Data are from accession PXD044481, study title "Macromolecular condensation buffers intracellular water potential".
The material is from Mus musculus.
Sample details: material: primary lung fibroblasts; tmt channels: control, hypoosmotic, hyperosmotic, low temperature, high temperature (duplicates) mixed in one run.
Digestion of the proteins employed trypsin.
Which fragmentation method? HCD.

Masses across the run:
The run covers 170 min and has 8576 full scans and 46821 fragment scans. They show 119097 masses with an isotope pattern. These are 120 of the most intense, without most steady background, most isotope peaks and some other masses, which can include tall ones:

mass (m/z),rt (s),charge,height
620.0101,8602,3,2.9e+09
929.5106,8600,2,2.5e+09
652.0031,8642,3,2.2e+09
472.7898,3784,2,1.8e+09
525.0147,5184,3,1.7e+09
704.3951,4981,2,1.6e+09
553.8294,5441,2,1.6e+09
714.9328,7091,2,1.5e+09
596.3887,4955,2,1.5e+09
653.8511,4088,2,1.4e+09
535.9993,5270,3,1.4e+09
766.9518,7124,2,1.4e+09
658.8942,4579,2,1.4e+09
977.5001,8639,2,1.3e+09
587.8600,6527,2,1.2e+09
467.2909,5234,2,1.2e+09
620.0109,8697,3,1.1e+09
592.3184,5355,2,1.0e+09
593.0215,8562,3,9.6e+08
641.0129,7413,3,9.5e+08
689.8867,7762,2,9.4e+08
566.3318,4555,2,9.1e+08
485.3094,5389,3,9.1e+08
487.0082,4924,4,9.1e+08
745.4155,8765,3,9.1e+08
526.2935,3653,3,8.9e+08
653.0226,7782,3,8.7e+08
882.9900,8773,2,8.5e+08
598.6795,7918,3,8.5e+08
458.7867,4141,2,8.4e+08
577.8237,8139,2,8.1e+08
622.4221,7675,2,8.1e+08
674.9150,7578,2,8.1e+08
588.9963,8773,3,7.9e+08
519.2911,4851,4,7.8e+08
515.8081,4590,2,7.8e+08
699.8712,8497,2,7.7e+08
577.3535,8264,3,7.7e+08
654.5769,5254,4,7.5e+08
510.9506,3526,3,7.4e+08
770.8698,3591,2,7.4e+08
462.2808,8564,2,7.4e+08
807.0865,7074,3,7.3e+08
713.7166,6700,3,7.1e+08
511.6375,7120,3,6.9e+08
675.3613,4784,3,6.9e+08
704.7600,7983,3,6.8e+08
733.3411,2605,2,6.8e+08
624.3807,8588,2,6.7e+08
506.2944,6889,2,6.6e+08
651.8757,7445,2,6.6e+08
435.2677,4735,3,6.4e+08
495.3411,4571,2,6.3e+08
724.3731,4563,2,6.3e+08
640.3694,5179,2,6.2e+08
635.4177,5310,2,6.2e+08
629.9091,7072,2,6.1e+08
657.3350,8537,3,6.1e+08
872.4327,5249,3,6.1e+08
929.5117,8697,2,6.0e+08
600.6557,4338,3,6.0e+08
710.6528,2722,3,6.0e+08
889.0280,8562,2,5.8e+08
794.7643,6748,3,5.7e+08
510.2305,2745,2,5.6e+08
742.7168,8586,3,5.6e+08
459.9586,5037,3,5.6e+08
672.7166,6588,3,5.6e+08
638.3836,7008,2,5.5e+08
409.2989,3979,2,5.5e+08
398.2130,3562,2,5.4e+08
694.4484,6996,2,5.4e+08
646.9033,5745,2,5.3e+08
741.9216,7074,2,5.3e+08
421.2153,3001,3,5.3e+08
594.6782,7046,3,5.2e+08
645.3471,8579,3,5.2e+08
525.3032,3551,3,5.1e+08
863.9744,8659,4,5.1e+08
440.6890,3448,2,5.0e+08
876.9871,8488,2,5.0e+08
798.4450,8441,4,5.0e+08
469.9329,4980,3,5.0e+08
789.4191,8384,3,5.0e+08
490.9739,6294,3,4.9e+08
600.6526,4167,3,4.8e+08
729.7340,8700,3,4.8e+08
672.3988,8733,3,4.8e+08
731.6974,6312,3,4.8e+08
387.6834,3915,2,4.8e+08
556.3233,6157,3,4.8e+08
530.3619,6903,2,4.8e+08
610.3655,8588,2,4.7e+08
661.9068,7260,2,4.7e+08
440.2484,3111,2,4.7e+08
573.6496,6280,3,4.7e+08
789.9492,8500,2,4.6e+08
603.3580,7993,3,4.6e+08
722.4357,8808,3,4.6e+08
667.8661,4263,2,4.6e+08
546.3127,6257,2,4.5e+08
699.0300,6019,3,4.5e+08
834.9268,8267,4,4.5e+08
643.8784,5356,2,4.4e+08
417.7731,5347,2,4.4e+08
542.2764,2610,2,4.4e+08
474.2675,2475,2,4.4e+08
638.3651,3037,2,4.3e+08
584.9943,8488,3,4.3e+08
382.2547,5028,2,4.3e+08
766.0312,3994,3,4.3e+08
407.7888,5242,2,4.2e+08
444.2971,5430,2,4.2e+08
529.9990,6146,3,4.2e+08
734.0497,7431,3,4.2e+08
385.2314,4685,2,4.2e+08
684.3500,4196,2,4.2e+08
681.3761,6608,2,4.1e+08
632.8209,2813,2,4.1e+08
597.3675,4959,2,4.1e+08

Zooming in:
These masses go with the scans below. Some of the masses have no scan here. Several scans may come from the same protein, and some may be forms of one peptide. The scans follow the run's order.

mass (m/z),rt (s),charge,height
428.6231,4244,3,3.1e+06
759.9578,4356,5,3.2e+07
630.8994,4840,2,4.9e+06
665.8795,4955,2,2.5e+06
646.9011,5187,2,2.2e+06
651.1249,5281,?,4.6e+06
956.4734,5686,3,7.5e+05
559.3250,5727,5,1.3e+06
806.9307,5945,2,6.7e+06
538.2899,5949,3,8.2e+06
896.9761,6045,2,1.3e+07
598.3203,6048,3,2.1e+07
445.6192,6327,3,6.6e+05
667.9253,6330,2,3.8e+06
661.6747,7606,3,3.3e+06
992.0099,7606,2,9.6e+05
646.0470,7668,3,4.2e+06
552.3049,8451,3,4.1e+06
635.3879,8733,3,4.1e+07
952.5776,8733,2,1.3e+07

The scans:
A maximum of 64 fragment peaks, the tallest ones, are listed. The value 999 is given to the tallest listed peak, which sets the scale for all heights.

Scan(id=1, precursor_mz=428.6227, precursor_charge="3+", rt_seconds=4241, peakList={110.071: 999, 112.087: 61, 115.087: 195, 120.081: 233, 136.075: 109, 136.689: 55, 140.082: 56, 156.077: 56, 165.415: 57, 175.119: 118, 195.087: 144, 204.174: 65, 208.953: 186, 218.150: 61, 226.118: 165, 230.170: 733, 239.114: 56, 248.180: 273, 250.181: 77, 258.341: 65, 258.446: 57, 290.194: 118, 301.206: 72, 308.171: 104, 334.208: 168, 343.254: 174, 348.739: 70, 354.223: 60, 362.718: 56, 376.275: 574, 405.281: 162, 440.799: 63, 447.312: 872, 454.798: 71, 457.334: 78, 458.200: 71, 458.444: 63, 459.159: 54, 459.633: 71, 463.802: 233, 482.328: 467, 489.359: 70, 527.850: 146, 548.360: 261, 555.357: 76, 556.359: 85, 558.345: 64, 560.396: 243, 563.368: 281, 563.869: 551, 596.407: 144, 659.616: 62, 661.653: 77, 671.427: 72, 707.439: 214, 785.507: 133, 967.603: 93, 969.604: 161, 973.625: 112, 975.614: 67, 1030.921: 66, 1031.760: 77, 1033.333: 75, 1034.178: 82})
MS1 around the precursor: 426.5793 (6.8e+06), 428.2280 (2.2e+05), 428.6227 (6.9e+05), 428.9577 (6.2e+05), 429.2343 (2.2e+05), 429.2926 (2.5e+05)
Ranking:
1) (+229.16)-IRPQLAK(+229.16) [0.99]
Assignments: [(112.087, "immonium R-NH3"), (230.170, "whole tag"), (250.181, "b2^2+"), (290.194, "b3-NH3^2+"), (343.254, "b1"), (354.223, "b4-NH3^2+"), (376.275, "y1"), (447.312, "y2"), (454.798, "b6^2+"), (482.328, "b2-NH3"), (560.396, "y3"), (596.407, "b3"), (671.427, "y4-NH3"), (707.439, "b4-NH3"), (785.507, "y5")]

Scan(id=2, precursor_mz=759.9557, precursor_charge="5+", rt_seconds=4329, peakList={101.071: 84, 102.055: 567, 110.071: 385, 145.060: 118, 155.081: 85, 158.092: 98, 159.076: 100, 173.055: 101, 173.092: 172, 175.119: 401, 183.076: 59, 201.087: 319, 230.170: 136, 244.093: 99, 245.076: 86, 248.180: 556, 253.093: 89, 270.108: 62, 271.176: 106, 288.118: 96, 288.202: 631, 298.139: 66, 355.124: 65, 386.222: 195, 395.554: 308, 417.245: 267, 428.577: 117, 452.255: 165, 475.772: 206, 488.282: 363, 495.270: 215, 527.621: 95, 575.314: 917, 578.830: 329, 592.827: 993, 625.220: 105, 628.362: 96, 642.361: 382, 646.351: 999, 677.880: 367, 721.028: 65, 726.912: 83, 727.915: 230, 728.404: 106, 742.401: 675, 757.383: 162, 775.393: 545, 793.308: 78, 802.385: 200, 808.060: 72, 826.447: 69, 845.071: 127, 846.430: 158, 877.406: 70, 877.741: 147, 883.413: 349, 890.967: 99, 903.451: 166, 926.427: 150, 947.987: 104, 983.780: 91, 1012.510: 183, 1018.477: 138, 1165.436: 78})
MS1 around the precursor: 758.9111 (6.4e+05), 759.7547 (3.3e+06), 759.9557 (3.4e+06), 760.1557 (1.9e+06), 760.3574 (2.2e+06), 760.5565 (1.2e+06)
Ranking: no confident match

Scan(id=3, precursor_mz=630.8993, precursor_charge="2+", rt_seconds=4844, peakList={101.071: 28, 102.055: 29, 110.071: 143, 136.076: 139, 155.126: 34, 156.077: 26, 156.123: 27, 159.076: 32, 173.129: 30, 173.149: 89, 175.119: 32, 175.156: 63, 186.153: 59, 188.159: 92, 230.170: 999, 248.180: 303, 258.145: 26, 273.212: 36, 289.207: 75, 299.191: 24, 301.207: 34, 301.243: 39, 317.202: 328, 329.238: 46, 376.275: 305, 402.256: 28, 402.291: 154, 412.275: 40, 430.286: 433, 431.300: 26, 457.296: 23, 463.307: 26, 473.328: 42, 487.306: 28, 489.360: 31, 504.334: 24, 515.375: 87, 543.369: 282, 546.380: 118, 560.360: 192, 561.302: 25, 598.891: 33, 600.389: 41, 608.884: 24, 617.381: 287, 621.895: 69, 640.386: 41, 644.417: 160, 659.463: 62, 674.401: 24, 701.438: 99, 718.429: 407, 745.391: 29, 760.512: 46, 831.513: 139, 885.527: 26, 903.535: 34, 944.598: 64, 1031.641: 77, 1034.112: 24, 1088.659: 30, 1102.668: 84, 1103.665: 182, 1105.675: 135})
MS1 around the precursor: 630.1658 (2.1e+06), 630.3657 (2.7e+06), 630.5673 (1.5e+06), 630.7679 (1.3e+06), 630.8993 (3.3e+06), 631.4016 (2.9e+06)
Ranking:
1) (+229.16)-SLITGPSK(+229.16) [0.99]
Assignments: [(159.076, "int(TG)"), (230.170, "whole tag"), (289.207, "a1"), (317.202, "b1"), (376.275, "y1"), (402.291, "a2"), (412.275, "b2-H2O"), (430.286, "b2"), (463.307, "y2"), (515.375, "a3"), (543.369, "b3"), (560.360, "y3"), (617.381, "y4"), (621.895, "parent-H2O^2+"), (644.417, "b4"), (701.438, "b5"), (718.429, "y5"), (831.513, "y6"), (885.527, "b7"), (944.598, "y7")]

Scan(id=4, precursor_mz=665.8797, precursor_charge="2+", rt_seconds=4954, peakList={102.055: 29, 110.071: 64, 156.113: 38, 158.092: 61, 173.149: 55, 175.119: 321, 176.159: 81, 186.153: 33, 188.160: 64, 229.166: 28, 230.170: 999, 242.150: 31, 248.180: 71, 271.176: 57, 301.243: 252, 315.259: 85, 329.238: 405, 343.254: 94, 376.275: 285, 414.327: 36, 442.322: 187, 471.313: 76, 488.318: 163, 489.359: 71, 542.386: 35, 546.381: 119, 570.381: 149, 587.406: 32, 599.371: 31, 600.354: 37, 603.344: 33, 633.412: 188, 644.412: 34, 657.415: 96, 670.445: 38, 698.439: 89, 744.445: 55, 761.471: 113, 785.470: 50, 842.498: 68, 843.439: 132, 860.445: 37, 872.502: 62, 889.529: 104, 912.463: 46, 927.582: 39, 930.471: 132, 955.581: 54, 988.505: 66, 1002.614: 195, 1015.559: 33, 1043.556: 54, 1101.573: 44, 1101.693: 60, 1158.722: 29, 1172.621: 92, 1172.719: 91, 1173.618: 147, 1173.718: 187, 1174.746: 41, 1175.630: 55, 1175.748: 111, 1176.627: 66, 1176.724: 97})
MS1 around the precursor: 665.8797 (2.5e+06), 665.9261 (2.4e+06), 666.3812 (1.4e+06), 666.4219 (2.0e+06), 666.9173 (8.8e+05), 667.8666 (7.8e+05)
Ranking:
1) (+229.16)-LQEENSILR [0.99]
Assignments: [(102.055, "immonium E"), (158.092, "y1-NH3"), (175.119, "y1"), (230.170, "whole tag"), (271.176, "y2-NH3"), (315.259, "a1"), (343.254, "b1"), (471.313, "b2"), (488.318, "y4"), (600.354, "b3"), (843.439, "b5"), (860.445, "y7"), (912.463, "b6-H2O"), (930.471, "b6"), (988.505, "y8"), (1015.559, "a7"), (1043.556, "b7")]

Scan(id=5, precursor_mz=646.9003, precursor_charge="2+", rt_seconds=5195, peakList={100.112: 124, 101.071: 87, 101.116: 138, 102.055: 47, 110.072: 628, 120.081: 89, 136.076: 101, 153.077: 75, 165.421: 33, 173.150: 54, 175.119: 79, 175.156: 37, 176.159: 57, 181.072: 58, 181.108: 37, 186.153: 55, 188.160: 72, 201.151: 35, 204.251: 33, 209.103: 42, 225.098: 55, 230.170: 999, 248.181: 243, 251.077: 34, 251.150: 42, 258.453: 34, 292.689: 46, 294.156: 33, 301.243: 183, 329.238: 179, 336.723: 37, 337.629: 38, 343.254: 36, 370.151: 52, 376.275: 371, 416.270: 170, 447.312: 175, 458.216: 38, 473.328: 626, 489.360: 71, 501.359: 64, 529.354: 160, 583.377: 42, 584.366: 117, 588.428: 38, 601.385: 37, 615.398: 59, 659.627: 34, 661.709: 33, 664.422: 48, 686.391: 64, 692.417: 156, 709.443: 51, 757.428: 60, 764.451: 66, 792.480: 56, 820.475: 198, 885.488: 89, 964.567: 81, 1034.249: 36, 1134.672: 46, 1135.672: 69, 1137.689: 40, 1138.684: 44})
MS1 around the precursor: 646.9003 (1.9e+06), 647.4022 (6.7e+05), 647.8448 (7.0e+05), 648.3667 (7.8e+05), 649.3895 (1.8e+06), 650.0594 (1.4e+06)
Ranking:
1) (+229.16)-VSLYQPK(+229.16) [0.99]
Assignments: [(101.071, "immonium Q"), (136.076, "immonium Y"), (230.170, "whole tag"), (301.243, "a1"), (329.238, "b1"), (376.275, "y1"), (416.270, "b2"), (473.328, "y2"), (501.359, "a3"), (529.354, "b3"), (583.377, "y3-H2O"), (584.366, "y3-NH3"), (601.385, "y3"), (664.422, "a4"), (692.417, "b4"), (764.451, "y4"), (792.480, "a5"), (820.475, "b5"), (964.567, "y6")]

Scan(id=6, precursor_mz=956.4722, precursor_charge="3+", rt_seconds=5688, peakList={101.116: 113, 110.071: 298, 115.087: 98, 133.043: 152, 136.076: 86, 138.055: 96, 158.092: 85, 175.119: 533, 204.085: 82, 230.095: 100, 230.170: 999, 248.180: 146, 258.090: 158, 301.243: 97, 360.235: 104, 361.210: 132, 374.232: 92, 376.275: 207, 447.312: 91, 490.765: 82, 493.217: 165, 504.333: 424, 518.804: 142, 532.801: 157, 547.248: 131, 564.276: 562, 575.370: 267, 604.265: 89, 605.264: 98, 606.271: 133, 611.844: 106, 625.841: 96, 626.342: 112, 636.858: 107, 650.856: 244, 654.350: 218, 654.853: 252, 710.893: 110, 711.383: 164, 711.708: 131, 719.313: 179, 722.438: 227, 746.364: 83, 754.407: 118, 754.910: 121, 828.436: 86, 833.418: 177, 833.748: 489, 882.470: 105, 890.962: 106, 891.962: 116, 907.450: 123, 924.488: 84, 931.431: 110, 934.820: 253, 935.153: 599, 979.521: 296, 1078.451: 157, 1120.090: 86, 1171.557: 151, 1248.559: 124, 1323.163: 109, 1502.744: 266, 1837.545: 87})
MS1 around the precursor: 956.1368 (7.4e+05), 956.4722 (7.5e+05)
Ranking: unassigned

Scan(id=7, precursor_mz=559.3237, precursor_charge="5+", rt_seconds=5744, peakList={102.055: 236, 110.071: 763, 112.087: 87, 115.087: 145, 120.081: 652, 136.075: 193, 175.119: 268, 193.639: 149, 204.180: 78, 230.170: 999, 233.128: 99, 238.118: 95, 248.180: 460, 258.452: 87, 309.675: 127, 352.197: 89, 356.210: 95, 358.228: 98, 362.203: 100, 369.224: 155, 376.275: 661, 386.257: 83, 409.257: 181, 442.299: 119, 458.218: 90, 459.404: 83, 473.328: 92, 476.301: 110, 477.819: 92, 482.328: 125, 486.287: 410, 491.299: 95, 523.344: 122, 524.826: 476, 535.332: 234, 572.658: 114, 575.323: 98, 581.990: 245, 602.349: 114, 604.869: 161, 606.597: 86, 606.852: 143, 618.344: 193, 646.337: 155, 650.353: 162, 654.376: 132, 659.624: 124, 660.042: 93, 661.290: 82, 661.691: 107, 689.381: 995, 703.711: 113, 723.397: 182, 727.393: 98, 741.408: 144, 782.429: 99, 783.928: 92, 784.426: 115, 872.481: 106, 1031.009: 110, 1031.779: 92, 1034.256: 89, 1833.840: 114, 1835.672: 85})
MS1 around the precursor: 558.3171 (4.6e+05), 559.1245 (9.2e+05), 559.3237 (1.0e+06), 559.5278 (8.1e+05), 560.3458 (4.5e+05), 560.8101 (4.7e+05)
Ranking:
1) (+229.16)-RIIASLADRPYEEPPQK(+229.16)PPR with an M+1 precursor [0.99]
Assignments: [(102.055, "immonium E"), (112.087, "immonium R-NH3"), (136.075, "immonium Y"), (175.119, "y1"), (193.639, "b1^2+"), (230.170, "whole tag"), (352.197, "y3-NH3"), (369.224, "y3"), (409.257, "b9^3+"), (442.299, "b6^2+"), (476.301, "y6^2+"), (477.819, "b7^2+"), (482.328, "b2-NH3"), (524.826, "y7^2+"), (535.332, "b8^2+"), (581.990, "b13^3+"), (604.869, "b9-NH3^2+"), (689.381, "b16^3+"), (703.711, "y16^3+"), (727.393, "y17^3+"), (783.928, "y11^2+"), (784.426, "y11^2+ iso1"), (872.481, "b13^2+")]

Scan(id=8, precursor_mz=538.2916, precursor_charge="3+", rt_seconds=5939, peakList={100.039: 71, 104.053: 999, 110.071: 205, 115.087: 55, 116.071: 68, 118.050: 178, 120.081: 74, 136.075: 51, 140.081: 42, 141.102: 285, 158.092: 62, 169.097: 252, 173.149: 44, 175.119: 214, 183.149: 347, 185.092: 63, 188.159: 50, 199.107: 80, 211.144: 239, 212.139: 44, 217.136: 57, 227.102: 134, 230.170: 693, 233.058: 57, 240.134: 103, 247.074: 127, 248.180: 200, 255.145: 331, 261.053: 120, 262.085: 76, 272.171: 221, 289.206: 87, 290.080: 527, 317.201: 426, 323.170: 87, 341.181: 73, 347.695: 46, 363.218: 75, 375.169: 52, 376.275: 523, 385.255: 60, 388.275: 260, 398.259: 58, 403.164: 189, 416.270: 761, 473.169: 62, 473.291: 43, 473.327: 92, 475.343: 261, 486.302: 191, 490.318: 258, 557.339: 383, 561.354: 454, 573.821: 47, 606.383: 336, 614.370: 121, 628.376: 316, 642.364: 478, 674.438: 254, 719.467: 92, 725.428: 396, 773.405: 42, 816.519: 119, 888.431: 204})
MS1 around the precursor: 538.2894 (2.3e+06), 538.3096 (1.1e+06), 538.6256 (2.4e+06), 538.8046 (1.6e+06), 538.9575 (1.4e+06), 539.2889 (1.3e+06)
Ranking:
1) (+229.16)-SVPEMDPAATIPR [0.99]
Assignments: [(104.053, "immonium M"), (141.102, "int(PA-CO)"), (158.092, "y1-NH3"), (169.097, "int(PA)"), (175.119, "y1"), (183.149, "int(IP-CO)"), (199.107, "int(PE-CO)"), (211.144, "int(IP)"), (227.102, "int(PE)"), (230.170, "whole tag"), (240.134, "int(PAA)"), (247.074, "int(MD)"), (255.145, "y2-NH3"), (272.171, "y2"), (289.206, "a1"), (317.201, "b1"), (341.181, "int(PAAT)"), (363.218, "y7^2+"), (385.255, "y3"), (388.275, "a2"), (398.259, "b2-H2O"), (416.270, "b2"), (473.169, "int(PEMD)"), (486.302, "y4"), (557.339, "y5"), (614.370, "a4"), (628.376, "y6"), (642.364, "b4"), (725.428, "y7"), (773.405, "b5"), (888.431, "b6")]

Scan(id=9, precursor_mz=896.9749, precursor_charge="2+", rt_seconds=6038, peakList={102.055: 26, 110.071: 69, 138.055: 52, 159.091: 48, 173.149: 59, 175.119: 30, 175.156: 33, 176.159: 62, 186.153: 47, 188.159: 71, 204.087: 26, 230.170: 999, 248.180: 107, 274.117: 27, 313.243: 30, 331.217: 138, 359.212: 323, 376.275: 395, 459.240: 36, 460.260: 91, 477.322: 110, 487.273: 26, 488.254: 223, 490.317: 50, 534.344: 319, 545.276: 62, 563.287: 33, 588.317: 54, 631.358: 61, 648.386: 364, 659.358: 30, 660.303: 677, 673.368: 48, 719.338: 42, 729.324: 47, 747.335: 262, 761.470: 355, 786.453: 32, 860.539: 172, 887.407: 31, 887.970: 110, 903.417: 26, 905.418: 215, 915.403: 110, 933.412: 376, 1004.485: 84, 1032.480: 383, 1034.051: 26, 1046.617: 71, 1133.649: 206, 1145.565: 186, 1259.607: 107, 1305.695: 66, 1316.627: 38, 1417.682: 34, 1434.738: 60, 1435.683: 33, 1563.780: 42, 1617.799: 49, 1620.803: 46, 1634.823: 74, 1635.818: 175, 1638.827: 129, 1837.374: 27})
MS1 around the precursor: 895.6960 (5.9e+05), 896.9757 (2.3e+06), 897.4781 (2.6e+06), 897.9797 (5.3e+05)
Ranking:
1) (+229.16)-EEGDSWVLNGTK(+229.16) [0.99]
Assignments: [(102.055, "immonium E"), (159.091, "immonium W"), (230.170, "whole tag"), (274.117, "int(SW)"), (331.217, "a1"), (359.212, "b1"), (376.275, "y1"), (460.260, "a2"), (477.322, "y2"), (488.254, "b2"), (534.344, "y3"), (545.276, "b3"), (631.358, "y4-NH3"), (648.386, "y4"), (660.303, "b4"), (719.338, "a5"), (729.324, "b5-H2O"), (747.335, "b5"), (761.470, "y5"), (860.539, "y6"), (887.970, "parent-H2O^2+"), (905.418, "a6"), (915.403, "b6-H2O"), (933.412, "b6"), (1004.485, "a7"), (1032.480, "b7"), (1046.617, "y7"), (1133.649, "y8"), (1145.565, "b8"), (1259.607, "b9"), (1305.695, "y10"), (1316.627, "b10"), (1417.682, "b11"), (1434.738, "y11")]

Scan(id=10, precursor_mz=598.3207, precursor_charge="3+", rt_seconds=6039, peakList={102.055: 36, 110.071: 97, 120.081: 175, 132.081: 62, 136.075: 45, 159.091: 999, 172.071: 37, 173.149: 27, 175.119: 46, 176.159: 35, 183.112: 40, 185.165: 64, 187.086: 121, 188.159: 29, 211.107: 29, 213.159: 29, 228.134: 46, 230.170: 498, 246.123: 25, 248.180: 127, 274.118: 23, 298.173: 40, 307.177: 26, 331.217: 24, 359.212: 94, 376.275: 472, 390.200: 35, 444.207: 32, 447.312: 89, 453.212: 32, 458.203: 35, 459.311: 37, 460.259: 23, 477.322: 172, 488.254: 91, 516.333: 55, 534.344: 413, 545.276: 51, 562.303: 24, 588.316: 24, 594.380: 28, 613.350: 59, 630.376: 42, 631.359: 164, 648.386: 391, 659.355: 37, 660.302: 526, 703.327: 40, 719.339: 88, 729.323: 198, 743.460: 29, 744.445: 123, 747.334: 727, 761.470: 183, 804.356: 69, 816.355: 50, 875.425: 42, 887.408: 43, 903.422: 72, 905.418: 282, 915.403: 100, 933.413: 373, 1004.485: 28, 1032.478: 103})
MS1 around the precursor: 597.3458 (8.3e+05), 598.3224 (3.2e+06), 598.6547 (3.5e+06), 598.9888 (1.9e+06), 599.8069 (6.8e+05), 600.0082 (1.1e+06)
The same neutral mass as scan 9, at another charge and at about the same time. The peaks in common include that scan's b5, b6, b7, y1, y2, y3, y4 and y5.
Ranking:
1) (+229.16)-EEGDSWVLNGTK(+229.16) [0.99]
Assignments: [(102.055, "immonium E"), (159.091, "immonium W"), (172.071, "int(NG)"), (185.165, "int(VL-CO)"), (213.159, "int(VL)"), (228.134, "int(LN)"), (230.170, "whole tag"), (246.123, "int(SW-CO)"), (274.118, "int(SW)"), (331.217, "a1"), (359.212, "b1"), (376.275, "y1"), (459.311, "y2-H2O"), (460.259, "a2"), (477.322, "y2"), (488.254, "b2"), (516.333, "y3-H2O"), (534.344, "y3"), (545.276, "b3"), (630.376, "y4-H2O"), (631.359, "y4-NH3"), (648.386, "y4"), (660.302, "b4"), (719.339, "a5"), (729.323, "b5-H2O"), (743.460, "y5-H2O"), (744.445, "y5-NH3"), (747.334, "b5"), (761.470, "y5"), (905.418, "a6"), (915.403, "b6-H2O"), (933.413, "b6"), (1004.485, "a7"), (1032.478, "b7")]

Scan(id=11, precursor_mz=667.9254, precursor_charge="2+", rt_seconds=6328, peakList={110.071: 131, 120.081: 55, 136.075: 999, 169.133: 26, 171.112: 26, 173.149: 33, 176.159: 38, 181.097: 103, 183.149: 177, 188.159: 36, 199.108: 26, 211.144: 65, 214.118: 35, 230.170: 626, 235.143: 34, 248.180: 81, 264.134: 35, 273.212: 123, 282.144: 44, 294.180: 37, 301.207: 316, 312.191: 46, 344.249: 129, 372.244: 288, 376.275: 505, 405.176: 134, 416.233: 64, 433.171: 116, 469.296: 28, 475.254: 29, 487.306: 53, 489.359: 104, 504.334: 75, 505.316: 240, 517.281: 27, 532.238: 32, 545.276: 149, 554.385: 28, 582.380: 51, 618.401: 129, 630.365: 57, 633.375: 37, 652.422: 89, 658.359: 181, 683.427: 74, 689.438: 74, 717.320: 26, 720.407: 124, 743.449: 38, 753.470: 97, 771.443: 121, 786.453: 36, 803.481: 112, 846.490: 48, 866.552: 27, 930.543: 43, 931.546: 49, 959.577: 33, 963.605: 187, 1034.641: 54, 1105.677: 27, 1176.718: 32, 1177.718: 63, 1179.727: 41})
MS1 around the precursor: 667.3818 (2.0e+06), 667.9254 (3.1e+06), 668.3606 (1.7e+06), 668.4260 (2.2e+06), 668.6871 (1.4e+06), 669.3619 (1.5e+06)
Ranking:
1) (+229.16)-AAPLTYIK(+229.16) [0.99]
Assignments: [(136.075, "immonium Y"), (183.149, "int(PL-CO)"), (211.144, "int(PL)"), (230.170, "whole tag"), (273.212, "a1"), (294.180, "int(PLT-H2O)"), (301.207, "b1"), (312.191, "int(PLT)"), (344.249, "a2"), (372.244, "b2"), (376.275, "y1"), (469.296, "b3"), (475.254, "int(PLTY)"), (489.359, "y2"), (554.385, "a4"), (582.380, "b4"), (652.422, "y3"), (683.427, "b5"), (753.470, "y4"), (846.490, "b6"), (866.552, "y5"), (959.577, "b7"), (963.605, "y6"), (1034.641, "y7")]

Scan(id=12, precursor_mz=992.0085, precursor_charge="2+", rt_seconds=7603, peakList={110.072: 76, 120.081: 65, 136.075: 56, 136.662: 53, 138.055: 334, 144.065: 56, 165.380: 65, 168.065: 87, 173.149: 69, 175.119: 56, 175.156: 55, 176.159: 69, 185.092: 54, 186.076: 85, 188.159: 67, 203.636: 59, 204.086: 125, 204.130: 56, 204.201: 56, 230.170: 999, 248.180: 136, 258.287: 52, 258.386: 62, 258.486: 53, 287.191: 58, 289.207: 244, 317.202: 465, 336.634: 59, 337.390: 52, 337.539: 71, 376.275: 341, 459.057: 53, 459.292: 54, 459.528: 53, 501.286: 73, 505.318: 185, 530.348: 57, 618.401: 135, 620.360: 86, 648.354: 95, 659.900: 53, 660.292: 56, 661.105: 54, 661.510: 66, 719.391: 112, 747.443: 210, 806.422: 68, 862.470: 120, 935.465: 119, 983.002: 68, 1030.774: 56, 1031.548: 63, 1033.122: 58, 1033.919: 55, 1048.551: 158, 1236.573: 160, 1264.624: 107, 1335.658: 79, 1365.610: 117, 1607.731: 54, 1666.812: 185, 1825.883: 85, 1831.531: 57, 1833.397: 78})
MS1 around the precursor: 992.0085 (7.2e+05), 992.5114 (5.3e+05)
Ranking:
1) (+229.16)-SPSFASEWDEIEK(+229.16) [0.99]
Assignments: [(120.081, "immonium F"), (185.092, "int(PS)"), (230.170, "whole tag"), (289.207, "a1"), (317.202, "b1"), (376.275, "y1"), (501.286, "b3"), (505.318, "y2"), (618.401, "y3"), (620.360, "a4"), (648.354, "b4"), (719.391, "b5"), (747.443, "y4"), (806.422, "b6"), (862.470, "y5"), (935.465, "b7"), (983.002, "parent-H2O^2+"), (1048.551, "y6"), (1236.573, "b9"), (1264.624, "y8"), (1335.658, "y9"), (1365.610, "b10"), (1607.731, "b12"), (1666.812, "y12")]

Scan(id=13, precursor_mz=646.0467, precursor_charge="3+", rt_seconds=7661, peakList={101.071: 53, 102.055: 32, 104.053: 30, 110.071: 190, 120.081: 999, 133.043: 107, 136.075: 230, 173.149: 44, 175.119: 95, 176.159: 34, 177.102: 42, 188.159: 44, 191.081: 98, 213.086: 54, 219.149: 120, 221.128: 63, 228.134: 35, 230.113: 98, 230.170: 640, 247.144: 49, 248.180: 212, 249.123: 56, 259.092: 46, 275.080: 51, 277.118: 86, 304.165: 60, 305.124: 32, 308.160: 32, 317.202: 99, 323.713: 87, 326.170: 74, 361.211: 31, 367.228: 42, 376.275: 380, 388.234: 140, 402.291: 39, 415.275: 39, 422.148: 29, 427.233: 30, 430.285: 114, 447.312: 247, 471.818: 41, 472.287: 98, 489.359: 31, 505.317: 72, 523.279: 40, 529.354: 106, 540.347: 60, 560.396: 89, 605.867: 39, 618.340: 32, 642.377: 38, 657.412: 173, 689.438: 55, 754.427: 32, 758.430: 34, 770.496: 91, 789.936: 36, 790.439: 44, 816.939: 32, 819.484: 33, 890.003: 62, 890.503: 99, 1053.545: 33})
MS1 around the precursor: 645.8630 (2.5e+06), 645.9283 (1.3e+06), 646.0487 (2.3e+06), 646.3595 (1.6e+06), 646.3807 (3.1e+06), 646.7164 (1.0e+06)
Ranking:
1) (+229.16)-SIVQIIYDENRK(+229.16) [0.85]
2) (+229.16)-SLVQIIYDENRK(+229.16) [0.10]
I/L variants: identical fragment masses.
Assignments, assuming the first: [(101.071, "immonium Q"), (102.055, "immonium E"), (136.075, "immonium Y"), (230.170, "whole tag"), (317.202, "b1"), (323.713, "y3^2+"), (376.275, "y1"), (388.234, "y4^2+"), (402.291, "a2"), (430.285, "b2"), (529.354, "b3"), (657.412, "b4"), (758.430, "y4-NH3"), (770.496, "b5"), (1053.545, "y6")]

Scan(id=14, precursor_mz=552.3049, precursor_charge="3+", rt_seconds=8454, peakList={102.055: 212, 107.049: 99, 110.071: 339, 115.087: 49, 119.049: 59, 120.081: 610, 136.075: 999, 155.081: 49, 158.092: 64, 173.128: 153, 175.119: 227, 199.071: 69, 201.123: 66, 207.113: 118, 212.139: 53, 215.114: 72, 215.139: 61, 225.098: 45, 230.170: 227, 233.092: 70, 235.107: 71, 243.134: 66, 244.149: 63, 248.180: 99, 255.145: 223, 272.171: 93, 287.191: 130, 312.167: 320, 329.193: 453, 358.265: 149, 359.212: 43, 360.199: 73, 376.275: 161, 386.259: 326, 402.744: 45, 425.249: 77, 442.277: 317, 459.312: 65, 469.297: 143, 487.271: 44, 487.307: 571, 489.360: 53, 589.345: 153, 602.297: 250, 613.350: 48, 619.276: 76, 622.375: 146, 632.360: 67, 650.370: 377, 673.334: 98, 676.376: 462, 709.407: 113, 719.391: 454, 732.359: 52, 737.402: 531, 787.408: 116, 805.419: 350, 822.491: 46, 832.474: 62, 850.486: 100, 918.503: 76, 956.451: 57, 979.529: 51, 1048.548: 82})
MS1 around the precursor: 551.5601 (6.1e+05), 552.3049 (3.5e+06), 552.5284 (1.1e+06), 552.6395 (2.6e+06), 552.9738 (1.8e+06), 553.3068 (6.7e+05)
Ranking:
1) (+229.16)-GVTYSLESFLGPR [0.99]
Assignments: [(102.055, "immonium E"), (120.081, "immonium F"), (136.075, "immonium Y"), (155.081, "int(GP)"), (158.092, "y1-NH3"), (173.128, "int(VT-CO)"), (175.119, "y1"), (201.123, "int(VT)"), (207.113, "int(SF-CO)"), (215.139, "int(LE-CO)"), (230.170, "whole tag"), (235.107, "int(SF)"), (243.134, "int(LE)"), (255.145, "y2-NH3"), (272.171, "y2"), (287.191, "b1"), (312.167, "y3-NH3"), (329.193, "y3"), (358.265, "a2"), (386.259, "b2"), (425.249, "y4-NH3"), (442.277, "y4"), (459.312, "a3"), (469.297, "b3-H2O"), (487.307, "b3"), (589.345, "y5"), (622.375, "a4"), (632.360, "b4-H2O"), (650.370, "b4"), (676.376, "y6"), (709.407, "a5"), (719.391, "b5-H2O"), (737.402, "b5"), (787.408, "y7-H2O"), (805.419, "y7"), (822.491, "a6"), (832.474, "b6-H2O"), (850.486, "b6"), (918.503, "y8"), (979.529, "b7"), (1048.548, "b8-H2O")]

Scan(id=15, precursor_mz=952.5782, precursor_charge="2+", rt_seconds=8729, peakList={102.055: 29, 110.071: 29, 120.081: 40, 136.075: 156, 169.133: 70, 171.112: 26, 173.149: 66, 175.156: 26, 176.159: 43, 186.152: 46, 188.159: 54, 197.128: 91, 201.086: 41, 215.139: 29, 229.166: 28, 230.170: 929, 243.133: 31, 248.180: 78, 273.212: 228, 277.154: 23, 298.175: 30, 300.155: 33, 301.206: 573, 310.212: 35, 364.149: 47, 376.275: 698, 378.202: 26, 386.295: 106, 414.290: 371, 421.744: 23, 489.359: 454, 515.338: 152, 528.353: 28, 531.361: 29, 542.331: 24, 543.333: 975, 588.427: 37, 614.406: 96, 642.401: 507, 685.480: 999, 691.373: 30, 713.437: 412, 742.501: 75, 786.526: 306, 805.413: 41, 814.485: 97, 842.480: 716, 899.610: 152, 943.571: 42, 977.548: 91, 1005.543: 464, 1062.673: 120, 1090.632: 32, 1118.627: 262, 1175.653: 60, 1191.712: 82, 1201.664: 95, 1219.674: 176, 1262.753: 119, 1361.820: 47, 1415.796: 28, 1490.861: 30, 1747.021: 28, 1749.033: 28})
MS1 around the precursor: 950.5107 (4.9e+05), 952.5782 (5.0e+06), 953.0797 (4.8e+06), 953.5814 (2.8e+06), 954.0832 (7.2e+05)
Ranking:
1) (+229.16)-ALEVAEYLTPVLK(+229.16) [0.99]
Assignments: [(102.055, "immonium E"), (136.075, "immonium Y"), (169.133, "int(PV-CO)"), (171.112, "int(VA)"), (197.128, "int(PV)"), (201.086, "int(AE)"), (215.139, "int(LT)"), (230.170, "whole tag"), (243.133, "int(LE)"), (273.212, "a1"), (277.154, "int(YL)"), (298.175, "int(TPV)"), (300.155, "int(EVA)"), (301.206, "b1"), (310.212, "int(PVL)"), (364.149, "int(AEY)"), (376.275, "y1"), (378.202, "int(YLT)"), (386.295, "a2"), (414.290, "b2"), (489.359, "y2"), (515.338, "a3"), (543.333, "b3"), (588.427, "y3"), (614.406, "a4"), (642.401, "b4"), (685.480, "y4"), (713.437, "b5"), (786.526, "y5"), (814.485, "a6"), (842.480, "b6"), (899.610, "y6"), (943.571, "parent-H2O^2+"), (977.548, "a7"), (1005.543, "b7"), (1062.673, "y7"), (1090.632, "a8"), (1118.627, "b8"), (1191.712, "y8"), (1201.664, "b9-H2O"), (1219.674, "b9"), (1262.753, "y9"), (1361.820, "y10"), (1415.796, "b11"), (1490.861, "y11")]

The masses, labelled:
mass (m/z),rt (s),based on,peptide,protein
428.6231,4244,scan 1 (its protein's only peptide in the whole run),(+229.16)-IRPQLAK(+229.16),Kif21a (rests on one peptide)
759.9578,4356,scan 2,unlabelled,-
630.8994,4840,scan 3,(+229.16)-SLITGPSK(+229.16),Ncor1
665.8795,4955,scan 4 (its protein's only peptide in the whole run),(+229.16)-LQEENSILR,Nin (rests on one peptide)
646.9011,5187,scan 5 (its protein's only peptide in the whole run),(+229.16)-VSLYQPK(+229.16),Dcaf10 (rests on one peptide)
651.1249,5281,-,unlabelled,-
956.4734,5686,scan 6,unlabelled,-
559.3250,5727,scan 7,(+229.16)-RIIASLADRPYEEPPQK(+229.16)PPR with an M+1 precursor,Anks1a
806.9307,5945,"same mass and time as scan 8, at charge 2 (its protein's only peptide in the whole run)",(+229.16)-SVPEMDPAATIPR,Tom1l2 (rests on one peptide)
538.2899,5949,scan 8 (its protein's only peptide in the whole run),(+229.16)-SVPEMDPAATIPR,Tom1l2 (rests on one peptide)
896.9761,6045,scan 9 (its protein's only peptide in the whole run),(+229.16)-EEGDSWVLNGTK(+229.16),Acads (rests on one peptide)
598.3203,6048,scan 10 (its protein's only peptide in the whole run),(+229.16)-EEGDSWVLNGTK(+229.16),Acads (rests on one peptide)
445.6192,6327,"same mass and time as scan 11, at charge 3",(+229.16)-AAPLTYIK(+229.16),Ncor1
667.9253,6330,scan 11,(+229.16)-AAPLTYIK(+229.16),Ncor1
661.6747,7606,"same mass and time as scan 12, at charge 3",(+229.16)-SPSFASEWDEIEK(+229.16),Anks1a
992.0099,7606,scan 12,(+229.16)-SPSFASEWDEIEK(+229.16),Anks1a
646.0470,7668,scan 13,(+229.16)-SIVQIIYDENRK(+229.16),Ncor1 (or a close relative)
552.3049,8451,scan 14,(+229.16)-GVTYSLESFLGPR,Pisd
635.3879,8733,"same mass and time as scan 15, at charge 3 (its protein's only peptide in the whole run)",(+229.16)-ALEVAEYLTPVLK(+229.16),Atg3 (rests on one peptide)
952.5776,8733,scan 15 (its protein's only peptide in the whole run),(+229.16)-ALEVAEYLTPVLK(+229.16),Atg3 (rests on one peptide)

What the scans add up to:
- Scans 3, 11 and 13: 3 peptides of Nuclear receptor corepressor 1 (Ncor1, Q60974). These scans cover residues 234-245, 1110-1117 and 1416-1423 of its 2453 residues. 1 of the peptides could also come from a close relative.
- Scans 7 and 12: 2 peptides of Ankyrin repeat and SAM domain-containing protein 1A (Anks1a, P59672). These scans cover residues 677-689 and 840-859 of its 1150 residues.